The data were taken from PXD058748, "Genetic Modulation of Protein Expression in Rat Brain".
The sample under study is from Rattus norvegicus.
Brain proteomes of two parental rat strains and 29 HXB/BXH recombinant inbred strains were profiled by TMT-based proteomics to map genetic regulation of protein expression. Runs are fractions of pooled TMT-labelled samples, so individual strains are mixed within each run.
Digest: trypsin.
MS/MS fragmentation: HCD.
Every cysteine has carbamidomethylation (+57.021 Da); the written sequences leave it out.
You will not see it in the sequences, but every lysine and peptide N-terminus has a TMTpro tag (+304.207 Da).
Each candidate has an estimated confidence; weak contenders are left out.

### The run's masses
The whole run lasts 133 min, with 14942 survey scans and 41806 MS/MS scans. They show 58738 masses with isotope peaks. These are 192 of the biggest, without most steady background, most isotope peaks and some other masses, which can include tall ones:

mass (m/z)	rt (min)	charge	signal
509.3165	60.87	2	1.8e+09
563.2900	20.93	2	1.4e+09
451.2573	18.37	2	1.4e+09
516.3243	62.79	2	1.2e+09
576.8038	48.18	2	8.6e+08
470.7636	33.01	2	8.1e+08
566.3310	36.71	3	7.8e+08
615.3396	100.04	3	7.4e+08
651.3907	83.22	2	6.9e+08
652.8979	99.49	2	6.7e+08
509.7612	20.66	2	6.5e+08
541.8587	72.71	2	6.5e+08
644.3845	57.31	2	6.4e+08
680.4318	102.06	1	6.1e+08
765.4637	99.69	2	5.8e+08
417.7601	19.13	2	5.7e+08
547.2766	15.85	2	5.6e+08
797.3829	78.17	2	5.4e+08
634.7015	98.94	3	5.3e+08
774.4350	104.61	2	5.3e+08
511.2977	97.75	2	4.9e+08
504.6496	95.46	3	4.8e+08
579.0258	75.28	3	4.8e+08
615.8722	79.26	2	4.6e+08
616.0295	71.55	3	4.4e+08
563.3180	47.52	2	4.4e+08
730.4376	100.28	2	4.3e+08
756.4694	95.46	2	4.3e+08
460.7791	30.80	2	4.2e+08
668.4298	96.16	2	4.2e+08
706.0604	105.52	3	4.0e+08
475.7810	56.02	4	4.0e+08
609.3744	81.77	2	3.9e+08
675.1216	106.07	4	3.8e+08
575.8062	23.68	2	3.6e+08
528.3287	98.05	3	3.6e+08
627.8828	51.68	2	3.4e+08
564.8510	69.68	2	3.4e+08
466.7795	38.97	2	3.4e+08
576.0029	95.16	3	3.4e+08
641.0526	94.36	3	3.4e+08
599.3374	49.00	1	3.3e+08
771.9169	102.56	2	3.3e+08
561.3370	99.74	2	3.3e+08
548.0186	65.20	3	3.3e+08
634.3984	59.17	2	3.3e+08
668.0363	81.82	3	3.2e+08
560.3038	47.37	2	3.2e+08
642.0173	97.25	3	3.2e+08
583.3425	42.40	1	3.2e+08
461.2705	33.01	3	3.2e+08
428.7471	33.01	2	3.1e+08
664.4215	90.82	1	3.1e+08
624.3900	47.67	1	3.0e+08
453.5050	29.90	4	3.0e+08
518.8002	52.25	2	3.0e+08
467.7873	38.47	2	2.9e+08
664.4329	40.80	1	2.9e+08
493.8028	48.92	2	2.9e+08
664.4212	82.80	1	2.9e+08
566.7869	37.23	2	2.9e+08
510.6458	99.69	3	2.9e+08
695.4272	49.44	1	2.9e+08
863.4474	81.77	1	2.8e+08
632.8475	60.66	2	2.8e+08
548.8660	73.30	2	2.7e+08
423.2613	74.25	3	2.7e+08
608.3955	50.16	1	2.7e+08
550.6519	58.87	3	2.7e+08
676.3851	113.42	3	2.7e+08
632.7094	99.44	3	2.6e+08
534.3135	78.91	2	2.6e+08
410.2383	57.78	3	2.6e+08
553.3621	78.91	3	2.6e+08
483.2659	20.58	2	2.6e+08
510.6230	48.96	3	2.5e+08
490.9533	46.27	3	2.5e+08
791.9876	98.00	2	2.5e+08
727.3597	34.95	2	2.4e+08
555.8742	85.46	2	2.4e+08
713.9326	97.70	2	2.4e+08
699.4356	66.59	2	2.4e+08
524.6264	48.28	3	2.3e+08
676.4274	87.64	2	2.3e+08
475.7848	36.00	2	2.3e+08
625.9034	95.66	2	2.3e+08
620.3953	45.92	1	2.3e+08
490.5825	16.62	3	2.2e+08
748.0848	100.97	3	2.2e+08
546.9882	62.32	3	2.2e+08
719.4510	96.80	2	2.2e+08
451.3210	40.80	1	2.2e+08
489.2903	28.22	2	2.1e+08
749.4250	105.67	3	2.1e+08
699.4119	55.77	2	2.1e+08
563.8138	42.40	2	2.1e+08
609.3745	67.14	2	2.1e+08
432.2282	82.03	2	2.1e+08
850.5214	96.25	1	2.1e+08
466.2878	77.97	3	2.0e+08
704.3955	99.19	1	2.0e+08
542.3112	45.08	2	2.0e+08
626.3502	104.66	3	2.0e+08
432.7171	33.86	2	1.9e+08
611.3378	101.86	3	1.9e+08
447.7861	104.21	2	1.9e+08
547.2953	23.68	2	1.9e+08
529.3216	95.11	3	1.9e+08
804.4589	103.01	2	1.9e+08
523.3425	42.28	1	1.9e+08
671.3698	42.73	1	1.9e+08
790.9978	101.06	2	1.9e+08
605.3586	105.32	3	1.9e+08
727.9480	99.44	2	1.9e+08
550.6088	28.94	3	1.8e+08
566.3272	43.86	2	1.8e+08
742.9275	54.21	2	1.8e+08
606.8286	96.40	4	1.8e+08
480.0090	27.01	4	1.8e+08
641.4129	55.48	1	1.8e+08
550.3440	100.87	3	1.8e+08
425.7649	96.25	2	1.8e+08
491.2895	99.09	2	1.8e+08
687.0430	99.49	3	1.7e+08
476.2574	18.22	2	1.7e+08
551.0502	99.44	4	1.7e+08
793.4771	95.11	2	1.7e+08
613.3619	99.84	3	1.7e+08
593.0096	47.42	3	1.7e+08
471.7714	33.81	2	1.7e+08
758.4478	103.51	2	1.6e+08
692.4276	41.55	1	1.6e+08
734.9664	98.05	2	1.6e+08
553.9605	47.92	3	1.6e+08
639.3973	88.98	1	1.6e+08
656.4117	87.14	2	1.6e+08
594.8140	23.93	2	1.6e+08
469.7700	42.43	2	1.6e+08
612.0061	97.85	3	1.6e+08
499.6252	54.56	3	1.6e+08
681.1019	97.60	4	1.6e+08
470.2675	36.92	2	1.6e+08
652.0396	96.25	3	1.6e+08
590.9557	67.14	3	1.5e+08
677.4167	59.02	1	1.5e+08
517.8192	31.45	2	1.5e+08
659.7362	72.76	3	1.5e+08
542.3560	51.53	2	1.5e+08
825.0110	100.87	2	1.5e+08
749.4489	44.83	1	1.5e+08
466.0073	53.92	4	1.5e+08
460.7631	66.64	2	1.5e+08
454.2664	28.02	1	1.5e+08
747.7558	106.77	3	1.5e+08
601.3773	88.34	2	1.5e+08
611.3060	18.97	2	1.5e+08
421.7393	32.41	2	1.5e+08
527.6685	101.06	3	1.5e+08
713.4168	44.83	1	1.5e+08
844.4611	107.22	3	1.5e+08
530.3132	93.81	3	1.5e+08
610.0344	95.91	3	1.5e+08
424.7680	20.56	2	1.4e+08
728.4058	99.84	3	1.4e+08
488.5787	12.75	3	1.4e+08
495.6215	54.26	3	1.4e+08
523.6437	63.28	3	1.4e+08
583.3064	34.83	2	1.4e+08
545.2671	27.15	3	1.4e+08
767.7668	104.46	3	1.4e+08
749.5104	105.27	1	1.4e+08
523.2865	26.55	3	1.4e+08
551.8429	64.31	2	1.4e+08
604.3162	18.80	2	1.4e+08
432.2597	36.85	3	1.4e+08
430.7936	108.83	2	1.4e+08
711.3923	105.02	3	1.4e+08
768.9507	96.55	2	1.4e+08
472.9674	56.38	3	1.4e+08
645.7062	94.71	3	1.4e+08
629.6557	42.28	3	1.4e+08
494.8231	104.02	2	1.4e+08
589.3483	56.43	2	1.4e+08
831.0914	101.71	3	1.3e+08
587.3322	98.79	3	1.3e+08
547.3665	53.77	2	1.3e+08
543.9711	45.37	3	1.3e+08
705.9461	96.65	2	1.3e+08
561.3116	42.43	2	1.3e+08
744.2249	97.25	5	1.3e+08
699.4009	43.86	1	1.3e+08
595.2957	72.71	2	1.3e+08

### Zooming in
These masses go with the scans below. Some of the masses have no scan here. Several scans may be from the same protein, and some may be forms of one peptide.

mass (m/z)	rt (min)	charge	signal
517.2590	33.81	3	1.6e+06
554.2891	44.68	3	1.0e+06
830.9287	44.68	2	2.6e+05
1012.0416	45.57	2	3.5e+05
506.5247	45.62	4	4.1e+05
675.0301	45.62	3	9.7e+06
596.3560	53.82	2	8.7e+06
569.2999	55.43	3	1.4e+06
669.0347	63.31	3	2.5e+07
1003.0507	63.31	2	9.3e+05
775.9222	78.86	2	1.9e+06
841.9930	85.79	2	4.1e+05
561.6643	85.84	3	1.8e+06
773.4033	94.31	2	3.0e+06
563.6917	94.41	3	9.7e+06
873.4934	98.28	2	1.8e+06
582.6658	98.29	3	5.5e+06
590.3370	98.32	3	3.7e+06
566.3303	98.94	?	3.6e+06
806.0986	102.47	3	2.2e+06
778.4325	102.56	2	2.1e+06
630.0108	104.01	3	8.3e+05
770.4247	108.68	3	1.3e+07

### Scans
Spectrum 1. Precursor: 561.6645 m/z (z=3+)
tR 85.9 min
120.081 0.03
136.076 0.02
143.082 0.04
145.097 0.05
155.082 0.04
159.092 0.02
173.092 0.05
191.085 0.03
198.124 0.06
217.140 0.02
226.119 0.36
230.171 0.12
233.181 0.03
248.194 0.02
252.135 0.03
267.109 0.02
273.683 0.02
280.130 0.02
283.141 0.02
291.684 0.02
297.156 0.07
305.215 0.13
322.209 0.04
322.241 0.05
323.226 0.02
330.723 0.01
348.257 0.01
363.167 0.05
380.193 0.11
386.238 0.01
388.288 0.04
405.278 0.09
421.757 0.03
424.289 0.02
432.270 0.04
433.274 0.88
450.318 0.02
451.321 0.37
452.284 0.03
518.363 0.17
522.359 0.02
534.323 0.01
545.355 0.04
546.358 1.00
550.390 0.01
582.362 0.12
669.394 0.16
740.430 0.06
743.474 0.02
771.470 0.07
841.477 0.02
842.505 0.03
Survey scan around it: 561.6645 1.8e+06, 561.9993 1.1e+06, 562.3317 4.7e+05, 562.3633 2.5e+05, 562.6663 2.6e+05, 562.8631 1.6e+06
Best hit: QIPQATASMK (high)
Fragment matches:
  546.358 b2
  433.274 b1
  451.321 y1
  226.119 internal PQ
  518.363 a2
  669.394 y3
  305.215 tag ion
  582.362 y2
  405.278 a1
  771.470 b4
  297.156 internal PQA
  740.430 y4
  198.124 internal PQ-CO
  173.092 internal AT
  145.097 internal AT-CO
  155.082 internal AT-H2O
  842.505 b5
  291.684 y2++
  841.477 y5
  743.474 a4

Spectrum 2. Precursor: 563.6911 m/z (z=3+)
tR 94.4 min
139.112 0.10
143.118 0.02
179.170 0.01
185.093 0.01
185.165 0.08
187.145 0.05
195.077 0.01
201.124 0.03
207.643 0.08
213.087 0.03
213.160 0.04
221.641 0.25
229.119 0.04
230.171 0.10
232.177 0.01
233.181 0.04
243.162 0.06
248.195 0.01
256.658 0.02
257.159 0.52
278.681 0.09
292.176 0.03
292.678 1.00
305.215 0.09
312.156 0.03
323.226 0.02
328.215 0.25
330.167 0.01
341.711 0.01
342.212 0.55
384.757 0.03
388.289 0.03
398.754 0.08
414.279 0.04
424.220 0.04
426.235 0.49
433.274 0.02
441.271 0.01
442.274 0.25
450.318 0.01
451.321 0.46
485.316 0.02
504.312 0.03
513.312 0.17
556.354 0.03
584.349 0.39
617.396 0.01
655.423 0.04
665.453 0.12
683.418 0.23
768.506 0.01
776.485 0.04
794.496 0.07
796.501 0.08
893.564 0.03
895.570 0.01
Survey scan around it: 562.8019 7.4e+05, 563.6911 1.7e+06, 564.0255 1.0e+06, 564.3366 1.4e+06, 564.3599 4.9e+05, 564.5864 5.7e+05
Best hit: HAAVLVETIK (high)
Fragment matches:
  292.678 b3++
  342.212 b4++
  257.159 b2++
  451.321 y1
  584.349 b3
  442.274 b1
  221.641 b1++
  683.418 b4
  513.312 b2
  665.453 y3
  305.215 tag ion
  796.501 b5
  398.754 b5++
  185.165 internal VL-CO
  794.496 y4
  655.423 a4
  229.119 internal VE
  213.160 internal VL
  414.279 a1
  776.485 y4-H2O
  556.354 a3
  201.124 internal VE-CO
  312.156 internal VET-H2O
  893.564 y5
  485.316 a2
  895.570 b6
  330.167 internal VET
  441.271 internal VLVE
  768.506 a5

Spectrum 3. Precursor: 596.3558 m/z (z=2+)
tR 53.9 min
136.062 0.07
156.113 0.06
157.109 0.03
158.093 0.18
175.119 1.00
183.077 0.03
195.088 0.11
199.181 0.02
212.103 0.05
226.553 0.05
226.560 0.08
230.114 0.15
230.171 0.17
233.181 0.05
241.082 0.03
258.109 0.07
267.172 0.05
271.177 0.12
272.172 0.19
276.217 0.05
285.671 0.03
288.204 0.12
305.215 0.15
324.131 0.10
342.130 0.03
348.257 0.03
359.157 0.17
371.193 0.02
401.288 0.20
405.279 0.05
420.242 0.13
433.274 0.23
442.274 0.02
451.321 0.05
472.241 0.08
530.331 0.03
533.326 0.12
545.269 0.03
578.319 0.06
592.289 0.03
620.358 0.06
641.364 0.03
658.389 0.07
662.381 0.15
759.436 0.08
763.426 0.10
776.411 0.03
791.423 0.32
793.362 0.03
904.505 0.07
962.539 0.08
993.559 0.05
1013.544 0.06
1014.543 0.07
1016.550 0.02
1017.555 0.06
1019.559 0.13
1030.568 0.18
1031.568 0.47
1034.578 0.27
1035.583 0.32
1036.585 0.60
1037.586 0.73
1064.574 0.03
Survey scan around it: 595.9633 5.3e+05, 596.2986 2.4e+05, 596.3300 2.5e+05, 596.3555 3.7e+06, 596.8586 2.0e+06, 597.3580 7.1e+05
Best hit: QTQEILR (fairly high)
Fragment matches:
  175.119 y1
  791.423 b4
  433.274 b1
  401.288 y3
  158.093 y1-NH3
  359.157 internal TQE
  662.381 b3
  305.215 tag ion
  271.177 y2-NH3
  288.204 y2
  763.426 a4
  472.241 internal TQEI
  759.436 y6
  904.505 b5
  658.389 y5
  405.279 a1
  530.331 y4
  641.364 y5-NH3
  157.109 y1-H2O
  371.193 internal QEI

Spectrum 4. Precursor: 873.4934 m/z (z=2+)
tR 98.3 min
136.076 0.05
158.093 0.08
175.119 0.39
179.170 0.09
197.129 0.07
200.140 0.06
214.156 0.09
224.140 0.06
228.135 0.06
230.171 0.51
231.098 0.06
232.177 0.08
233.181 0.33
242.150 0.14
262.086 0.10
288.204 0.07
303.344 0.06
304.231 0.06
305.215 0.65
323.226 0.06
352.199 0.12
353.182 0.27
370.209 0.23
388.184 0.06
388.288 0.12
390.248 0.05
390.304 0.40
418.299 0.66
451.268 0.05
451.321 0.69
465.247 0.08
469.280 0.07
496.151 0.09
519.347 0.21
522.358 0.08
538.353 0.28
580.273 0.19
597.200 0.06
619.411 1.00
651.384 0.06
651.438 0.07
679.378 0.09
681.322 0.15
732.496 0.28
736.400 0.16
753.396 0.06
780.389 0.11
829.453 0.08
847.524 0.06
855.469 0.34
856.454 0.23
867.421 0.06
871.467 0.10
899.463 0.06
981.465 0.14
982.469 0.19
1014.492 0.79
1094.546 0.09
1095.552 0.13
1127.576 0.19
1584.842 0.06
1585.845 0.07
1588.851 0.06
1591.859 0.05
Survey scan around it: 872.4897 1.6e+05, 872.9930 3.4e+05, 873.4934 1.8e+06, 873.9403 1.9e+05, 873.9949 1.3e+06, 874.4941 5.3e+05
Best hit: ITCGYDLPAK (high)
Fragment matches:
  619.411 y3
  1014.492 b6
  451.321 y1
  418.299 b1
  305.215 tag ion
  390.304 a1
  732.496 y4
  519.347 b2
  1127.576 b7
  736.400 b4
  262.086 internal TC
  871.467 a5
  679.378 b3
  496.151 internal CGYD
  522.358 y2
  847.524 y5
  651.384 a3
  899.463 b5
  136.076 Imm-Y

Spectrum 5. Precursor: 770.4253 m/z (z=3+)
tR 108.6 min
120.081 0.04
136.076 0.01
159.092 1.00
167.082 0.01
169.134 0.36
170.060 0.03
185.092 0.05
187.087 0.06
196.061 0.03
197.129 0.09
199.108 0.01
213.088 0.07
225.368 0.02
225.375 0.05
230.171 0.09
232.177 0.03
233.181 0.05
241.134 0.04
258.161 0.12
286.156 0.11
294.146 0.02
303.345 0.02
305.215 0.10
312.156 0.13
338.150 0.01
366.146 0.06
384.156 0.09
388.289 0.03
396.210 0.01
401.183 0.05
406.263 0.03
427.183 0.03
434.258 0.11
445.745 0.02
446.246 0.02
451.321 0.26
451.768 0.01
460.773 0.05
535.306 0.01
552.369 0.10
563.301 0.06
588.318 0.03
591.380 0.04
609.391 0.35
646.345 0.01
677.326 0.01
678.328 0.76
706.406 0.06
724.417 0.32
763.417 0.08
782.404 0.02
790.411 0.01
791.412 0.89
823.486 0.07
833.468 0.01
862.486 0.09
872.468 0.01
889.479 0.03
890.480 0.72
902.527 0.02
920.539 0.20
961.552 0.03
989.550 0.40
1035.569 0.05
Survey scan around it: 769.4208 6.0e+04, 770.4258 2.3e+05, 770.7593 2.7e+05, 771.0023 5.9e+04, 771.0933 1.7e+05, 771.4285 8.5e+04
Best hit: EEDLVVWVDPVDGTK (high)
Fragment matches:
  159.092 Imm-W
  791.412 b4
  678.328 b3
  890.480 b5
  989.550 b6
  169.134 internal PV-CO
  609.391 y3
  724.417 y4
  451.321 y1
  920.539 y6
  312.156 internal VDP
  258.161 internal VW-CO
  286.156 internal VW
  434.258 b1
  305.215 tag ion
  552.369 y2
  197.129 internal PV
  862.486 a5
  763.417 a4
  213.088 internal DP
  823.486 y5
  706.406 y4-H2O
  563.301 b2
  401.183 internal WVD
  185.092 internal DP-CO
  1035.569 y7
  460.773 y6++
  591.380 y3-H2O
  961.552 a6
  406.263 a1
  427.183 internal DPVD
  902.527 y6-H2O
  535.306 a2
  451.768 y6-H2O++
  872.468 b5-H2O

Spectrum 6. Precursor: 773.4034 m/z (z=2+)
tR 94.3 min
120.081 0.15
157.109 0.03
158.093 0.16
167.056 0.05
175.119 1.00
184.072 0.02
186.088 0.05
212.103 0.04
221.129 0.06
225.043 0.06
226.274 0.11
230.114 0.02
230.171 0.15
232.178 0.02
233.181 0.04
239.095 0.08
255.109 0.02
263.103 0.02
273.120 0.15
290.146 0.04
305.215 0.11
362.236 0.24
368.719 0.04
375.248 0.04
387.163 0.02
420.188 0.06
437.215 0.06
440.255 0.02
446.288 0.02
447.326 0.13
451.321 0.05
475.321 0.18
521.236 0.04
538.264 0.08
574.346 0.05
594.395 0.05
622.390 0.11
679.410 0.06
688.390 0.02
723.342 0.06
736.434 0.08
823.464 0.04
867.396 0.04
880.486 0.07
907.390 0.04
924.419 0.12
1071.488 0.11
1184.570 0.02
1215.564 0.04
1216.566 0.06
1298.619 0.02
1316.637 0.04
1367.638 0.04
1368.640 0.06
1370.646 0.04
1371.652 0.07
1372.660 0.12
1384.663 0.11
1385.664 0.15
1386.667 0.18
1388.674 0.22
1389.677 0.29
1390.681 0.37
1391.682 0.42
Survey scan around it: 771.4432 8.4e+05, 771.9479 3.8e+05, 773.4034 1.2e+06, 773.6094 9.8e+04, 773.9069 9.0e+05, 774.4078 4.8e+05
Best hit: GLFGGSGQTFDR (high)
Fragment matches:
  175.119 y1
  362.236 b1
  475.321 b2
  158.093 y1-NH3
  273.120 y2-NH3
  120.081 Imm-F
  447.326 a2
  924.419 y9
  305.215 tag ion
  622.390 b3
  1071.488 y10
  538.264 y4
  736.434 b5
  880.486 b7
  420.188 y3-NH3
  437.215 y3
  679.410 b4
  723.342 y6
  594.395 a3
  186.088 internal GQ
  867.396 y8
  212.103 internal QT-H2O
  823.464 b6
  290.146 y2
  907.390 y9-NH3
  521.236 y4-NH3
  157.109 y1-H2O
  230.114 internal QT
  1184.570 y11
  263.103 internal FD

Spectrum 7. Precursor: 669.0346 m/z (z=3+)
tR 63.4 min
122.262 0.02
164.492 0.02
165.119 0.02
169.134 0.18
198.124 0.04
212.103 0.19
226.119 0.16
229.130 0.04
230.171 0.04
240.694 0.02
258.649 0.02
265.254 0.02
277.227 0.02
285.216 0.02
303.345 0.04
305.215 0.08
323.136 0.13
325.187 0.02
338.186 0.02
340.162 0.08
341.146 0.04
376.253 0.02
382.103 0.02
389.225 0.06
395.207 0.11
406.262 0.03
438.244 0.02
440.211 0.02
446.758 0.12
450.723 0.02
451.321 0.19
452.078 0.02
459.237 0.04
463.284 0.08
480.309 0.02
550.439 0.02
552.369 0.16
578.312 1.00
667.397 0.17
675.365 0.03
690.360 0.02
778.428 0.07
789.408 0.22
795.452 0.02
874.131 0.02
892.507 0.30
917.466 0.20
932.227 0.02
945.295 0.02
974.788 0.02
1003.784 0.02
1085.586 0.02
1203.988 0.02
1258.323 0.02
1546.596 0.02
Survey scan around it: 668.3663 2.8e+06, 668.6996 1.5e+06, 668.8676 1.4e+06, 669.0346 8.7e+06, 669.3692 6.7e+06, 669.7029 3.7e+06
Best hit: TGDPNQPVPQDTK (high)
Fragment matches:
  578.312 b3
  892.507 y5
  789.408 b5
  917.466 b6
  451.321 y1
  212.103 internal PN
  667.397 y3
  226.119 internal QP
  552.369 y2
  446.758 y5++
  305.215 tag ion
  340.162 internal PNQ
  463.284 b2
  778.428 y4-NH3
  389.225 y4-H2O++
  341.146 internal PQD
  198.124 internal QP-CO
  406.262 b1
  675.365 b4
  795.452 y4
  438.244 y5-NH3++
  325.187 internal QPV

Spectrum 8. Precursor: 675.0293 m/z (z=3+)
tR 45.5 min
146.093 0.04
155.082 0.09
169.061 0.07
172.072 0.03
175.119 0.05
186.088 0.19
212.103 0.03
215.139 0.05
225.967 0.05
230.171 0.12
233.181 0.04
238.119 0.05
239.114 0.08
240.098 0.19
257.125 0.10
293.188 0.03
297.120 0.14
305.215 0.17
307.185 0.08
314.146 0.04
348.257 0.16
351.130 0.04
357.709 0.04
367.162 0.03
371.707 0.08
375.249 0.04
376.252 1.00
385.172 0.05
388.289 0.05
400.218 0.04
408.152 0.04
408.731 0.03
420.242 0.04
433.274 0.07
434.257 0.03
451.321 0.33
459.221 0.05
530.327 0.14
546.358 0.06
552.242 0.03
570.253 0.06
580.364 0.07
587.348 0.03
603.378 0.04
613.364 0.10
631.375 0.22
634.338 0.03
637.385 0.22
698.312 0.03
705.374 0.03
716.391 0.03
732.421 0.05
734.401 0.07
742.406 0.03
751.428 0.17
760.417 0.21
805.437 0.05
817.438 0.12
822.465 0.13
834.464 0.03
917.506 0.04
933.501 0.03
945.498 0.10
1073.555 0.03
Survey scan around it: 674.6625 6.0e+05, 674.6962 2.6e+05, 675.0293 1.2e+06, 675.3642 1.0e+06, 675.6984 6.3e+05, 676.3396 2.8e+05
Best hit: APGTEGQQQANGEK (high)
Fragment matches:
  376.252 b1
  451.321 y1
  637.385 y3
  631.375 b4
  760.417 b5
  186.088 internal GQ
  305.215 tag ion
  751.428 y4
  348.257 a1
  530.327 b3
  822.465 y5
  817.438 b6
  257.125 internal QQ
  945.498 b7
  613.364 b4-H2O
  155.082 internal PG
  580.364 y2
  734.401 y4-NH3
  570.253 internal PGTEGQ
  385.172 internal PGTE
  805.437 y5-NH3
  732.421 a5
  603.378 a4
  314.146 internal GQQ
  917.506 a7
  1073.555 b8
  742.406 b5-H2O
  933.501 y6-NH3
  172.072 internal NG

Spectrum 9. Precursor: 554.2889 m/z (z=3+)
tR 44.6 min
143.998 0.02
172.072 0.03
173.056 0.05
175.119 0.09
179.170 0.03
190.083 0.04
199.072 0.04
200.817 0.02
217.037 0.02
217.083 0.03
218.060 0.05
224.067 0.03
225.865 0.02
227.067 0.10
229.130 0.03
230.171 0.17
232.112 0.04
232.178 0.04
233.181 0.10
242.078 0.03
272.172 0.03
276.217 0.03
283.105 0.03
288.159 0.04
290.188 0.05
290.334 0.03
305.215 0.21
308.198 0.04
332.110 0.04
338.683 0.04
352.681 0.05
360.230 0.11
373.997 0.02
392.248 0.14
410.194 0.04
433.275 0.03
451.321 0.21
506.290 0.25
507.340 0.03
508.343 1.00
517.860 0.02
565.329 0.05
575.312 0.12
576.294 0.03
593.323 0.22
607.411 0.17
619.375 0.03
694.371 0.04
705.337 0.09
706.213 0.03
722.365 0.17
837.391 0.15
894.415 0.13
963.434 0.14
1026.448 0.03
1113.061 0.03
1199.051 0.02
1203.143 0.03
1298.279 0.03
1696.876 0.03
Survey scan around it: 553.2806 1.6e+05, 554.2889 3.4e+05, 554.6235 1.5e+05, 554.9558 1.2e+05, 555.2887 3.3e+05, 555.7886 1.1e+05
Best hit: SNSEDGCVGK (high)
Fragment matches:
  508.343 y2
  506.290 b2
  593.323 b3
  451.321 y1
  305.215 tag ion
  607.411 y3
  722.365 b4
  837.391 b5
  392.248 b1
  894.415 b6
  575.312 b3-H2O
  705.337 b4-NH3
  173.056 internal DG
  218.060 internal GC
  565.329 a3
  199.072 internal SE-H2O
  332.110 internal SED
  694.371 a4
  217.083 internal SE
  576.294 b3-NH3

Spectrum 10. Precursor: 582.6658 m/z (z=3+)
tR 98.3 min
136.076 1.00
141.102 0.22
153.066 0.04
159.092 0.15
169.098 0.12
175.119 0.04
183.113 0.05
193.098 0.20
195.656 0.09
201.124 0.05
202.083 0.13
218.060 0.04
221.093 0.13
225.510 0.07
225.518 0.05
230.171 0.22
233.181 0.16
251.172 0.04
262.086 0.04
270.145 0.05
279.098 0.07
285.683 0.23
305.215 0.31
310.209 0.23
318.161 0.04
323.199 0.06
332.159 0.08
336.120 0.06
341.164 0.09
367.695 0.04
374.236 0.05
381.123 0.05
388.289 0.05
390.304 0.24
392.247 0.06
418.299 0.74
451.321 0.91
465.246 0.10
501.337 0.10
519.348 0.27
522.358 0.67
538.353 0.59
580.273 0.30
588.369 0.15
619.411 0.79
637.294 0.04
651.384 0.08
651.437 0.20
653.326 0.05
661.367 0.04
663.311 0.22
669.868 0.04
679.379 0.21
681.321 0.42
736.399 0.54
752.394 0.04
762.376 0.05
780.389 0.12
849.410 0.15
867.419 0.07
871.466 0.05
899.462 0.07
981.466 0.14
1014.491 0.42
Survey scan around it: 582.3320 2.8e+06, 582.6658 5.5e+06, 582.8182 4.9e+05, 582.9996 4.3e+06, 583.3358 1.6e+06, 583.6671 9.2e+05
The same neutral mass as scan 4, at another charge and at about the same time. Shared peaks include scan 4's b2, b3, b4, b5, b6, y1, y2 and y3.
Best hit: ITCGYDLPAK (high)
Fragment matches:
  136.076 Imm-Y
  451.321 y1
  619.411 y3
  418.299 b1
  522.358 y2
  736.399 b4
  1014.491 b6
  305.215 tag ion
  519.348 b2
  390.304 a1
  310.209 y3++
  141.102 internal PA-CO
  679.379 b3
  193.098 internal GY-CO
  221.093 internal GY
  169.098 internal PA
  501.337 b2-H2O
  651.384 a3
  279.098 internal YD
  899.462 b5
  336.120 internal GYD
  871.466 a5
  381.123 internal CGY
  661.367 b3-H2O
  218.060 internal CG
  262.086 internal TC

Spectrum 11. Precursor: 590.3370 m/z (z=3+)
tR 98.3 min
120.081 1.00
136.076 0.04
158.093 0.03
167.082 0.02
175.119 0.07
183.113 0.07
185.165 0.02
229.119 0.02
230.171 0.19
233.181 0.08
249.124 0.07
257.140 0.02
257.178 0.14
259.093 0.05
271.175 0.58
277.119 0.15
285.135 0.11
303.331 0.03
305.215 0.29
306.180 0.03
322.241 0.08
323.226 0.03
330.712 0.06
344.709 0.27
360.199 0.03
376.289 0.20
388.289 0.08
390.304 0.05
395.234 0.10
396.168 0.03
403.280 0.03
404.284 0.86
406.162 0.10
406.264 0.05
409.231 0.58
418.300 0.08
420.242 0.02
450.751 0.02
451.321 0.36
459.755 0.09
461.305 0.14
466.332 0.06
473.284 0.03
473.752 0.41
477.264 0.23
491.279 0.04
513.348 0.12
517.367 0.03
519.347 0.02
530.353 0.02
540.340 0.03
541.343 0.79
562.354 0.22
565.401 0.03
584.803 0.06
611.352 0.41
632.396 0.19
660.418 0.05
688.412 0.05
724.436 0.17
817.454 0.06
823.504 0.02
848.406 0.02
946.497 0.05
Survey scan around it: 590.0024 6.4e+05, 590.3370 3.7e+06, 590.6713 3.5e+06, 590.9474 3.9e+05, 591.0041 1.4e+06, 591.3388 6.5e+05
Best hit: VHFEEVLCK (high)
Fragment matches:
  120.081 Imm-F
  404.284 b1
  541.343 b2
  409.231 b4++
  271.175 b2++
  473.752 b5++
  611.352 y2
  451.321 y1
  305.215 tag ion
  344.709 b3++
  376.289 a1
  724.436 y3
  277.119 internal FE
  513.348 a2
  285.135 internal HF
  406.162 internal FEE
  249.124 internal FE-CO
  817.454 b4
  946.497 b5
  660.418 a3
  688.412 b3
  259.093 internal EE
  306.180 y2++
  823.504 y4
  229.119 internal EV
  257.140 internal HF-CO

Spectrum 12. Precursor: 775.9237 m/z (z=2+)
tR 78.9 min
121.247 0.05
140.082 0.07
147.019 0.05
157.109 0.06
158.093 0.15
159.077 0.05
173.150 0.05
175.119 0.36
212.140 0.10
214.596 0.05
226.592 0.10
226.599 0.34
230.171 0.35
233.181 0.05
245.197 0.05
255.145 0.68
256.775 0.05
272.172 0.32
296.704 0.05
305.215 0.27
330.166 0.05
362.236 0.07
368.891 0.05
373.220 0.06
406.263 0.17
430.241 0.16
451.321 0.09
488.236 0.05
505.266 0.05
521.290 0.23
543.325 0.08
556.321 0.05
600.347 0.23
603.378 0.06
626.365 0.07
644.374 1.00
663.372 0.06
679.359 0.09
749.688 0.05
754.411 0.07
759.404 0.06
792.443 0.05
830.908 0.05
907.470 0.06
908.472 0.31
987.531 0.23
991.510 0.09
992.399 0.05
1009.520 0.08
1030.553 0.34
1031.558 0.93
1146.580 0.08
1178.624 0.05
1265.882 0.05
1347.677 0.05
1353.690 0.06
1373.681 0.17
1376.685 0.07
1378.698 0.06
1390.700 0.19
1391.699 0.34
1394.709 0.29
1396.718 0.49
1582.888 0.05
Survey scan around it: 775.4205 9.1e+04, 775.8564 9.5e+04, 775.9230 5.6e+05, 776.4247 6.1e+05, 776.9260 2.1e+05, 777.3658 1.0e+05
Best hit: TDGTLDTLGTPR (high)
Fragment matches:
  644.374 y6
  255.145 y2-NH3
  175.119 y1
  1030.553 y10
  272.172 y2
  305.215 tag ion
  521.290 b2
  406.263 b1
  430.241 y4
  158.093 y1-NH3
  679.359 b4
  543.325 y5
  626.365 y6-H2O
  907.470 b6
  373.220 y3
  759.404 y7
  157.109 y1-H2O
  1178.624 b9
  792.443 b5
  330.166 internal TLD

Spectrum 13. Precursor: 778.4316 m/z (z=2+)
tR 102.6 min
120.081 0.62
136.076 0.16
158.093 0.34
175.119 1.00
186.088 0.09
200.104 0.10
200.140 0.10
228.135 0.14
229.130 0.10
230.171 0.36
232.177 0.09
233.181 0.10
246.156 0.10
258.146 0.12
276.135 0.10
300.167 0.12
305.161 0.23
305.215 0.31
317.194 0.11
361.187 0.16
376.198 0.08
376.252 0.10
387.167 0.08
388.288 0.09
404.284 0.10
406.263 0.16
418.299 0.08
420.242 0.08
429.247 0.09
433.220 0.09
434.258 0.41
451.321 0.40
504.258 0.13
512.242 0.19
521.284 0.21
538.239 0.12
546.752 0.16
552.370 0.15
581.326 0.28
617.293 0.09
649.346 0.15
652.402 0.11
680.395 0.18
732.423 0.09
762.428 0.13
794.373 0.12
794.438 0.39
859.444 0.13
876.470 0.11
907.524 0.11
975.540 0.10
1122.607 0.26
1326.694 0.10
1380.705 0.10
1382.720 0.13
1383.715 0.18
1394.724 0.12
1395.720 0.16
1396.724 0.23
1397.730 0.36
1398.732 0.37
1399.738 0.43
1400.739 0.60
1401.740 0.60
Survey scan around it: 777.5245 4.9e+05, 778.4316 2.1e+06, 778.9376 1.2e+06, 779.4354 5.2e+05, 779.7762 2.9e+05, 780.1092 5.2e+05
Best hit: EFVNLQGFAAR (high)
Fragment matches:
  175.119 y1
  120.081 Imm-F
  434.258 b1
  794.438 b4
  158.093 y1-NH3
  305.215 tag ion
  581.326 b2
  1122.607 y10
  521.284 y5
  680.395 b3
  361.187 internal FVN
  406.263 a1
  649.346 y6
  228.135 internal NL
  859.444 y8-NH3
  762.428 y7
  504.258 y5-NH3
  300.167 y3-NH3
  652.402 a3
  876.470 y8
  907.524 b5
  317.194 y3
  200.140 internal NL-CO
  975.540 y9
  229.130 y2-NH3
  246.156 y2
  276.135 internal GFA
  186.088 internal QG

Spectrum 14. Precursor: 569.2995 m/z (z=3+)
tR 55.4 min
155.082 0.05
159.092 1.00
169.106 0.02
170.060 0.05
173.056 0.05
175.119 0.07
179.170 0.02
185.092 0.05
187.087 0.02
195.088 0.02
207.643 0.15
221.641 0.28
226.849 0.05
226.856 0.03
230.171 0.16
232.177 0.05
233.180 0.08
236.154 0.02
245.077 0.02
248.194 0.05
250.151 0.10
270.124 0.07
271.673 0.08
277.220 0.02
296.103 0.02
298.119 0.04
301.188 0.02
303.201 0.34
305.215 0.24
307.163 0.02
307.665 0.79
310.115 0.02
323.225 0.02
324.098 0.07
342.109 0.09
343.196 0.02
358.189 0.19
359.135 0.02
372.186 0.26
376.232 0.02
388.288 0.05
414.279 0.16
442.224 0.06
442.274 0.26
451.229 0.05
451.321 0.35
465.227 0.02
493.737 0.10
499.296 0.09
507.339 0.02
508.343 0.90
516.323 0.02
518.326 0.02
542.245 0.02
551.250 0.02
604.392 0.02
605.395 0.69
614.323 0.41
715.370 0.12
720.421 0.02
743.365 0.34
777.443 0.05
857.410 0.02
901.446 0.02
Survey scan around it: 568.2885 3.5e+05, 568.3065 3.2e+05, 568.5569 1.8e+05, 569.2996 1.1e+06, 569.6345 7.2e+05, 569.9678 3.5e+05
Best hit: HGDEWGDPGK (high)
Fragment matches:
  159.092 Imm-W
  508.343 y2
  307.665 b3++
  605.395 y3
  614.323 b3
  451.321 y1
  303.201 y3++
  743.365 b4
  221.641 b1++
  372.186 b4++
  442.274 b1
  305.215 tag ion
  414.279 a1
  715.370 a4
  250.151 b2++
  493.737 b6++
  499.296 b2
  777.443 y5
  155.082 internal PG
  173.056 internal GD
  359.135 internal WGD
  245.077 internal DE
  720.421 y4
  465.227 b5++
  542.245 b7-H2O++
  551.250 b7++

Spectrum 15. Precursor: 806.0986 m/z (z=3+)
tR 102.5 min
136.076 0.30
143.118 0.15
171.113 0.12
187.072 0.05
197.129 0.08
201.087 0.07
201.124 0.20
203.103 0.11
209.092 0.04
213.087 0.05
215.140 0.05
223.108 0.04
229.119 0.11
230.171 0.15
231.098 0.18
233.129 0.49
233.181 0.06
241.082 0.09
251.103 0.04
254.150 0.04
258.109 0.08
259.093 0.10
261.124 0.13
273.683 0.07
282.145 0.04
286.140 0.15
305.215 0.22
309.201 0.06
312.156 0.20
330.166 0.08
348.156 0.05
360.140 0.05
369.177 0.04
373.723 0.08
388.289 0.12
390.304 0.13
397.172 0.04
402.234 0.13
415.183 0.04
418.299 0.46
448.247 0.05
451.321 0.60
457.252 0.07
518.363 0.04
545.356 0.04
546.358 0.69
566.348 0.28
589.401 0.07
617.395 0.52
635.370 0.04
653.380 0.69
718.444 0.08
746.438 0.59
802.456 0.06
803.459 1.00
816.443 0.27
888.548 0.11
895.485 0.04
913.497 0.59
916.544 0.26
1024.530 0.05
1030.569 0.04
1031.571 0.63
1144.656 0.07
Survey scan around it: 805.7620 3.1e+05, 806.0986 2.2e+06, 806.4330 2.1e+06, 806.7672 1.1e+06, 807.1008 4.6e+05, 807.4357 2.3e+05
Best hit: LQAEGIDLTEEPYSDK (high)
Fragment matches:
  803.459 b5
  653.380 y3
  546.358 b2
  1031.571 b7
  451.321 y1
  746.438 b4
  913.497 y5
  617.395 b3
  233.129 internal PY-CO
  418.299 b1
  136.076 Imm-Y
  566.348 y2
  816.443 y4
  916.544 b6
  305.215 tag ion
  201.124 internal ID-CO
  312.156 internal DLT-H2O
  231.098 internal TE
  143.118 internal GI-CO
  286.140 internal GID
  261.124 internal PY
  390.304 a1
  171.113 internal GI
  203.103 internal TE-CO
  229.119 internal ID
  888.548 a6
  259.093 internal EE
  241.082 internal EE-H2O
  197.129 internal LT-H2O
  258.109 internal AEG
  330.166 internal DLT
  718.444 a4
  1144.656 b8
  457.252 y5++
  201.087 internal AE
  589.401 a3
  348.156 internal PYS
  213.087 internal TE-H2O
  360.140 internal TEE
  448.247 y5-H2O++
  1024.530 y6-H2O
  187.072 internal EG
  215.140 internal LT
  518.363 a2
  415.183 internal EGID
  635.370 y3-H2O
  251.103 internal YS
  223.108 internal YS-CO
  895.485 y5-H2O

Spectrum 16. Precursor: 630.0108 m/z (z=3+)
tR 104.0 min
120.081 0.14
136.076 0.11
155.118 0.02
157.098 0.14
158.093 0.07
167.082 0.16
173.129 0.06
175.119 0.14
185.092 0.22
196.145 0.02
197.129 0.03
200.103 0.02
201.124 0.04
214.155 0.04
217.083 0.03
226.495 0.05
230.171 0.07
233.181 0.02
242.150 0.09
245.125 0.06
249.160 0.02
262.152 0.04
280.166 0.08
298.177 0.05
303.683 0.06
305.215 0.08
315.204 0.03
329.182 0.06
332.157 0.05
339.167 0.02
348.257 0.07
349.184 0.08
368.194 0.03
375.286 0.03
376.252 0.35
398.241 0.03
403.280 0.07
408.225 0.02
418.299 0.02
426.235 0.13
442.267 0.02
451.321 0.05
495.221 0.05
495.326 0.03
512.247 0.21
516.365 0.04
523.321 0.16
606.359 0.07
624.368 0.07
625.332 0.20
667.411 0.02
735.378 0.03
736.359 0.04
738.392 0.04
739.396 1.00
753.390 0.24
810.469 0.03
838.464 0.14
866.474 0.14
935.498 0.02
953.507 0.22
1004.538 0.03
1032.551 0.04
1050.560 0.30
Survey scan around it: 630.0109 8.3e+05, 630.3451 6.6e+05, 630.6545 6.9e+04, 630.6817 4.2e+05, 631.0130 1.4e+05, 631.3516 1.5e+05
Best hit: AFTDVPSIQIYSSR (high)
Fragment matches:
  739.396 b4
  376.252 b1
  1050.560 y9
  753.390 y6
  953.507 y8
  185.092 internal PS
  512.247 y4
  625.332 y5
  523.321 b2
  167.082 internal PS-H2O
  175.119 y1
  120.081 Imm-F
  838.464 b5
  157.098 internal PS-CO
  866.474 y7
  426.235 internal PSIQ
  136.076 Imm-Y
  242.150 internal IQ
  349.184 y3
  280.166 internal PSI-H2O
  305.215 tag ion
  348.257 a1
  624.368 b3
  158.093 y1-NH3
  606.359 b3-H2O
  329.182 internal SIQ
  245.125 y2-NH3
  173.129 internal SI-CO
  332.157 y3-NH3
  298.177 internal PSI
  495.221 y4-NH3
  262.152 y2
  214.155 internal IQ-CO
  736.359 y6-NH3
  1032.551 y9-H2O
  201.124 internal SI
  810.469 a5
  197.129 internal VP
  217.083 internal TD
  495.326 a2
  735.378 y6-H2O
  368.194 y6-H2O++
  1004.538 b7-H2O
  442.267 internal SIQI

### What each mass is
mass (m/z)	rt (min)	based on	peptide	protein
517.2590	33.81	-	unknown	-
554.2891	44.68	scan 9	SNSEDGCVGK	Sash1
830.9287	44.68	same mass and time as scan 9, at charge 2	SNSEDGCVGK	Sash1
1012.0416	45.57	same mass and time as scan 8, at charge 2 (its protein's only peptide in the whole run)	APGTEGQQQANGEK	Faim2 (rests on one peptide)
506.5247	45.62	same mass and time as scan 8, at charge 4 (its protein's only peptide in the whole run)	APGTEGQQQANGEK	Faim2 (rests on one peptide)
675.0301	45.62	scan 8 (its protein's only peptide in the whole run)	APGTEGQQQANGEK	Faim2 (rests on one peptide)
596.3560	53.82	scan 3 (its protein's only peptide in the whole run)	QTQEILR	Acsl6 (rests on one peptide)
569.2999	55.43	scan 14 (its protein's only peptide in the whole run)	HGDEWGDPGK	Unk (rests on one peptide)
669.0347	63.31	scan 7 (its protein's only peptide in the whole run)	TGDPNQPVPQDTK	Nlgn2 (or a close relative) (rests on one peptide)
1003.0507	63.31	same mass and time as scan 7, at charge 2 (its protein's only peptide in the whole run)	TGDPNQPVPQDTK	Nlgn2 (or a close relative) (rests on one peptide)
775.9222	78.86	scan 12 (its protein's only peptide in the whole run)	TDGTLDTLGTPR	Aftph (rests on one peptide)
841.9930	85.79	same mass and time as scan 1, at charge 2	QIPQATASMK	Phgdh
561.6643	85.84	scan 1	QIPQATASMK	Phgdh
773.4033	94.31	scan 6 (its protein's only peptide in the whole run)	GLFGGSGQTFDR	Stxbp5l (rests on one peptide)
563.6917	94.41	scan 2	HAAVLVETIK	Clasp2
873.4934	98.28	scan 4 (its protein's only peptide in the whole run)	ITCGYDLPAK	Macrod2 (rests on one peptide)
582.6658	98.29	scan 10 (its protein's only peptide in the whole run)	ITCGYDLPAK	Macrod2 (rests on one peptide)
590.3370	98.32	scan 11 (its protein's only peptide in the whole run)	VHFEEVLCK	Niban2 (rests on one peptide)
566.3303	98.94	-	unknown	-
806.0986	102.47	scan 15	LQAEGIDLTEEPYSDK	Sash1
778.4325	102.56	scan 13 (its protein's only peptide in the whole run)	EFVNLQGFAAR	Fbxl16 (rests on one peptide)
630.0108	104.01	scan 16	AFTDVPSIQIYSSR	Clasp2
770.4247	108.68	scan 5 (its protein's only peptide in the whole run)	EEDLVVWVDPVDGTK	Bpnt1 (rests on one peptide)

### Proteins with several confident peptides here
- Scans 2 and 16: 2 peptides of CLIP-associating protein 2 (Clasp2, Q99JD4). These scans cover residues 79-92 and 257-266 of its 1286 residues.
- Scans 9 and 15: 2 peptides of SAM and SH3 domain containing 1 (Sash1, A0A8I6GLI1). These scans cover residues 132-141 and 1251-1266 of its 1397 residues.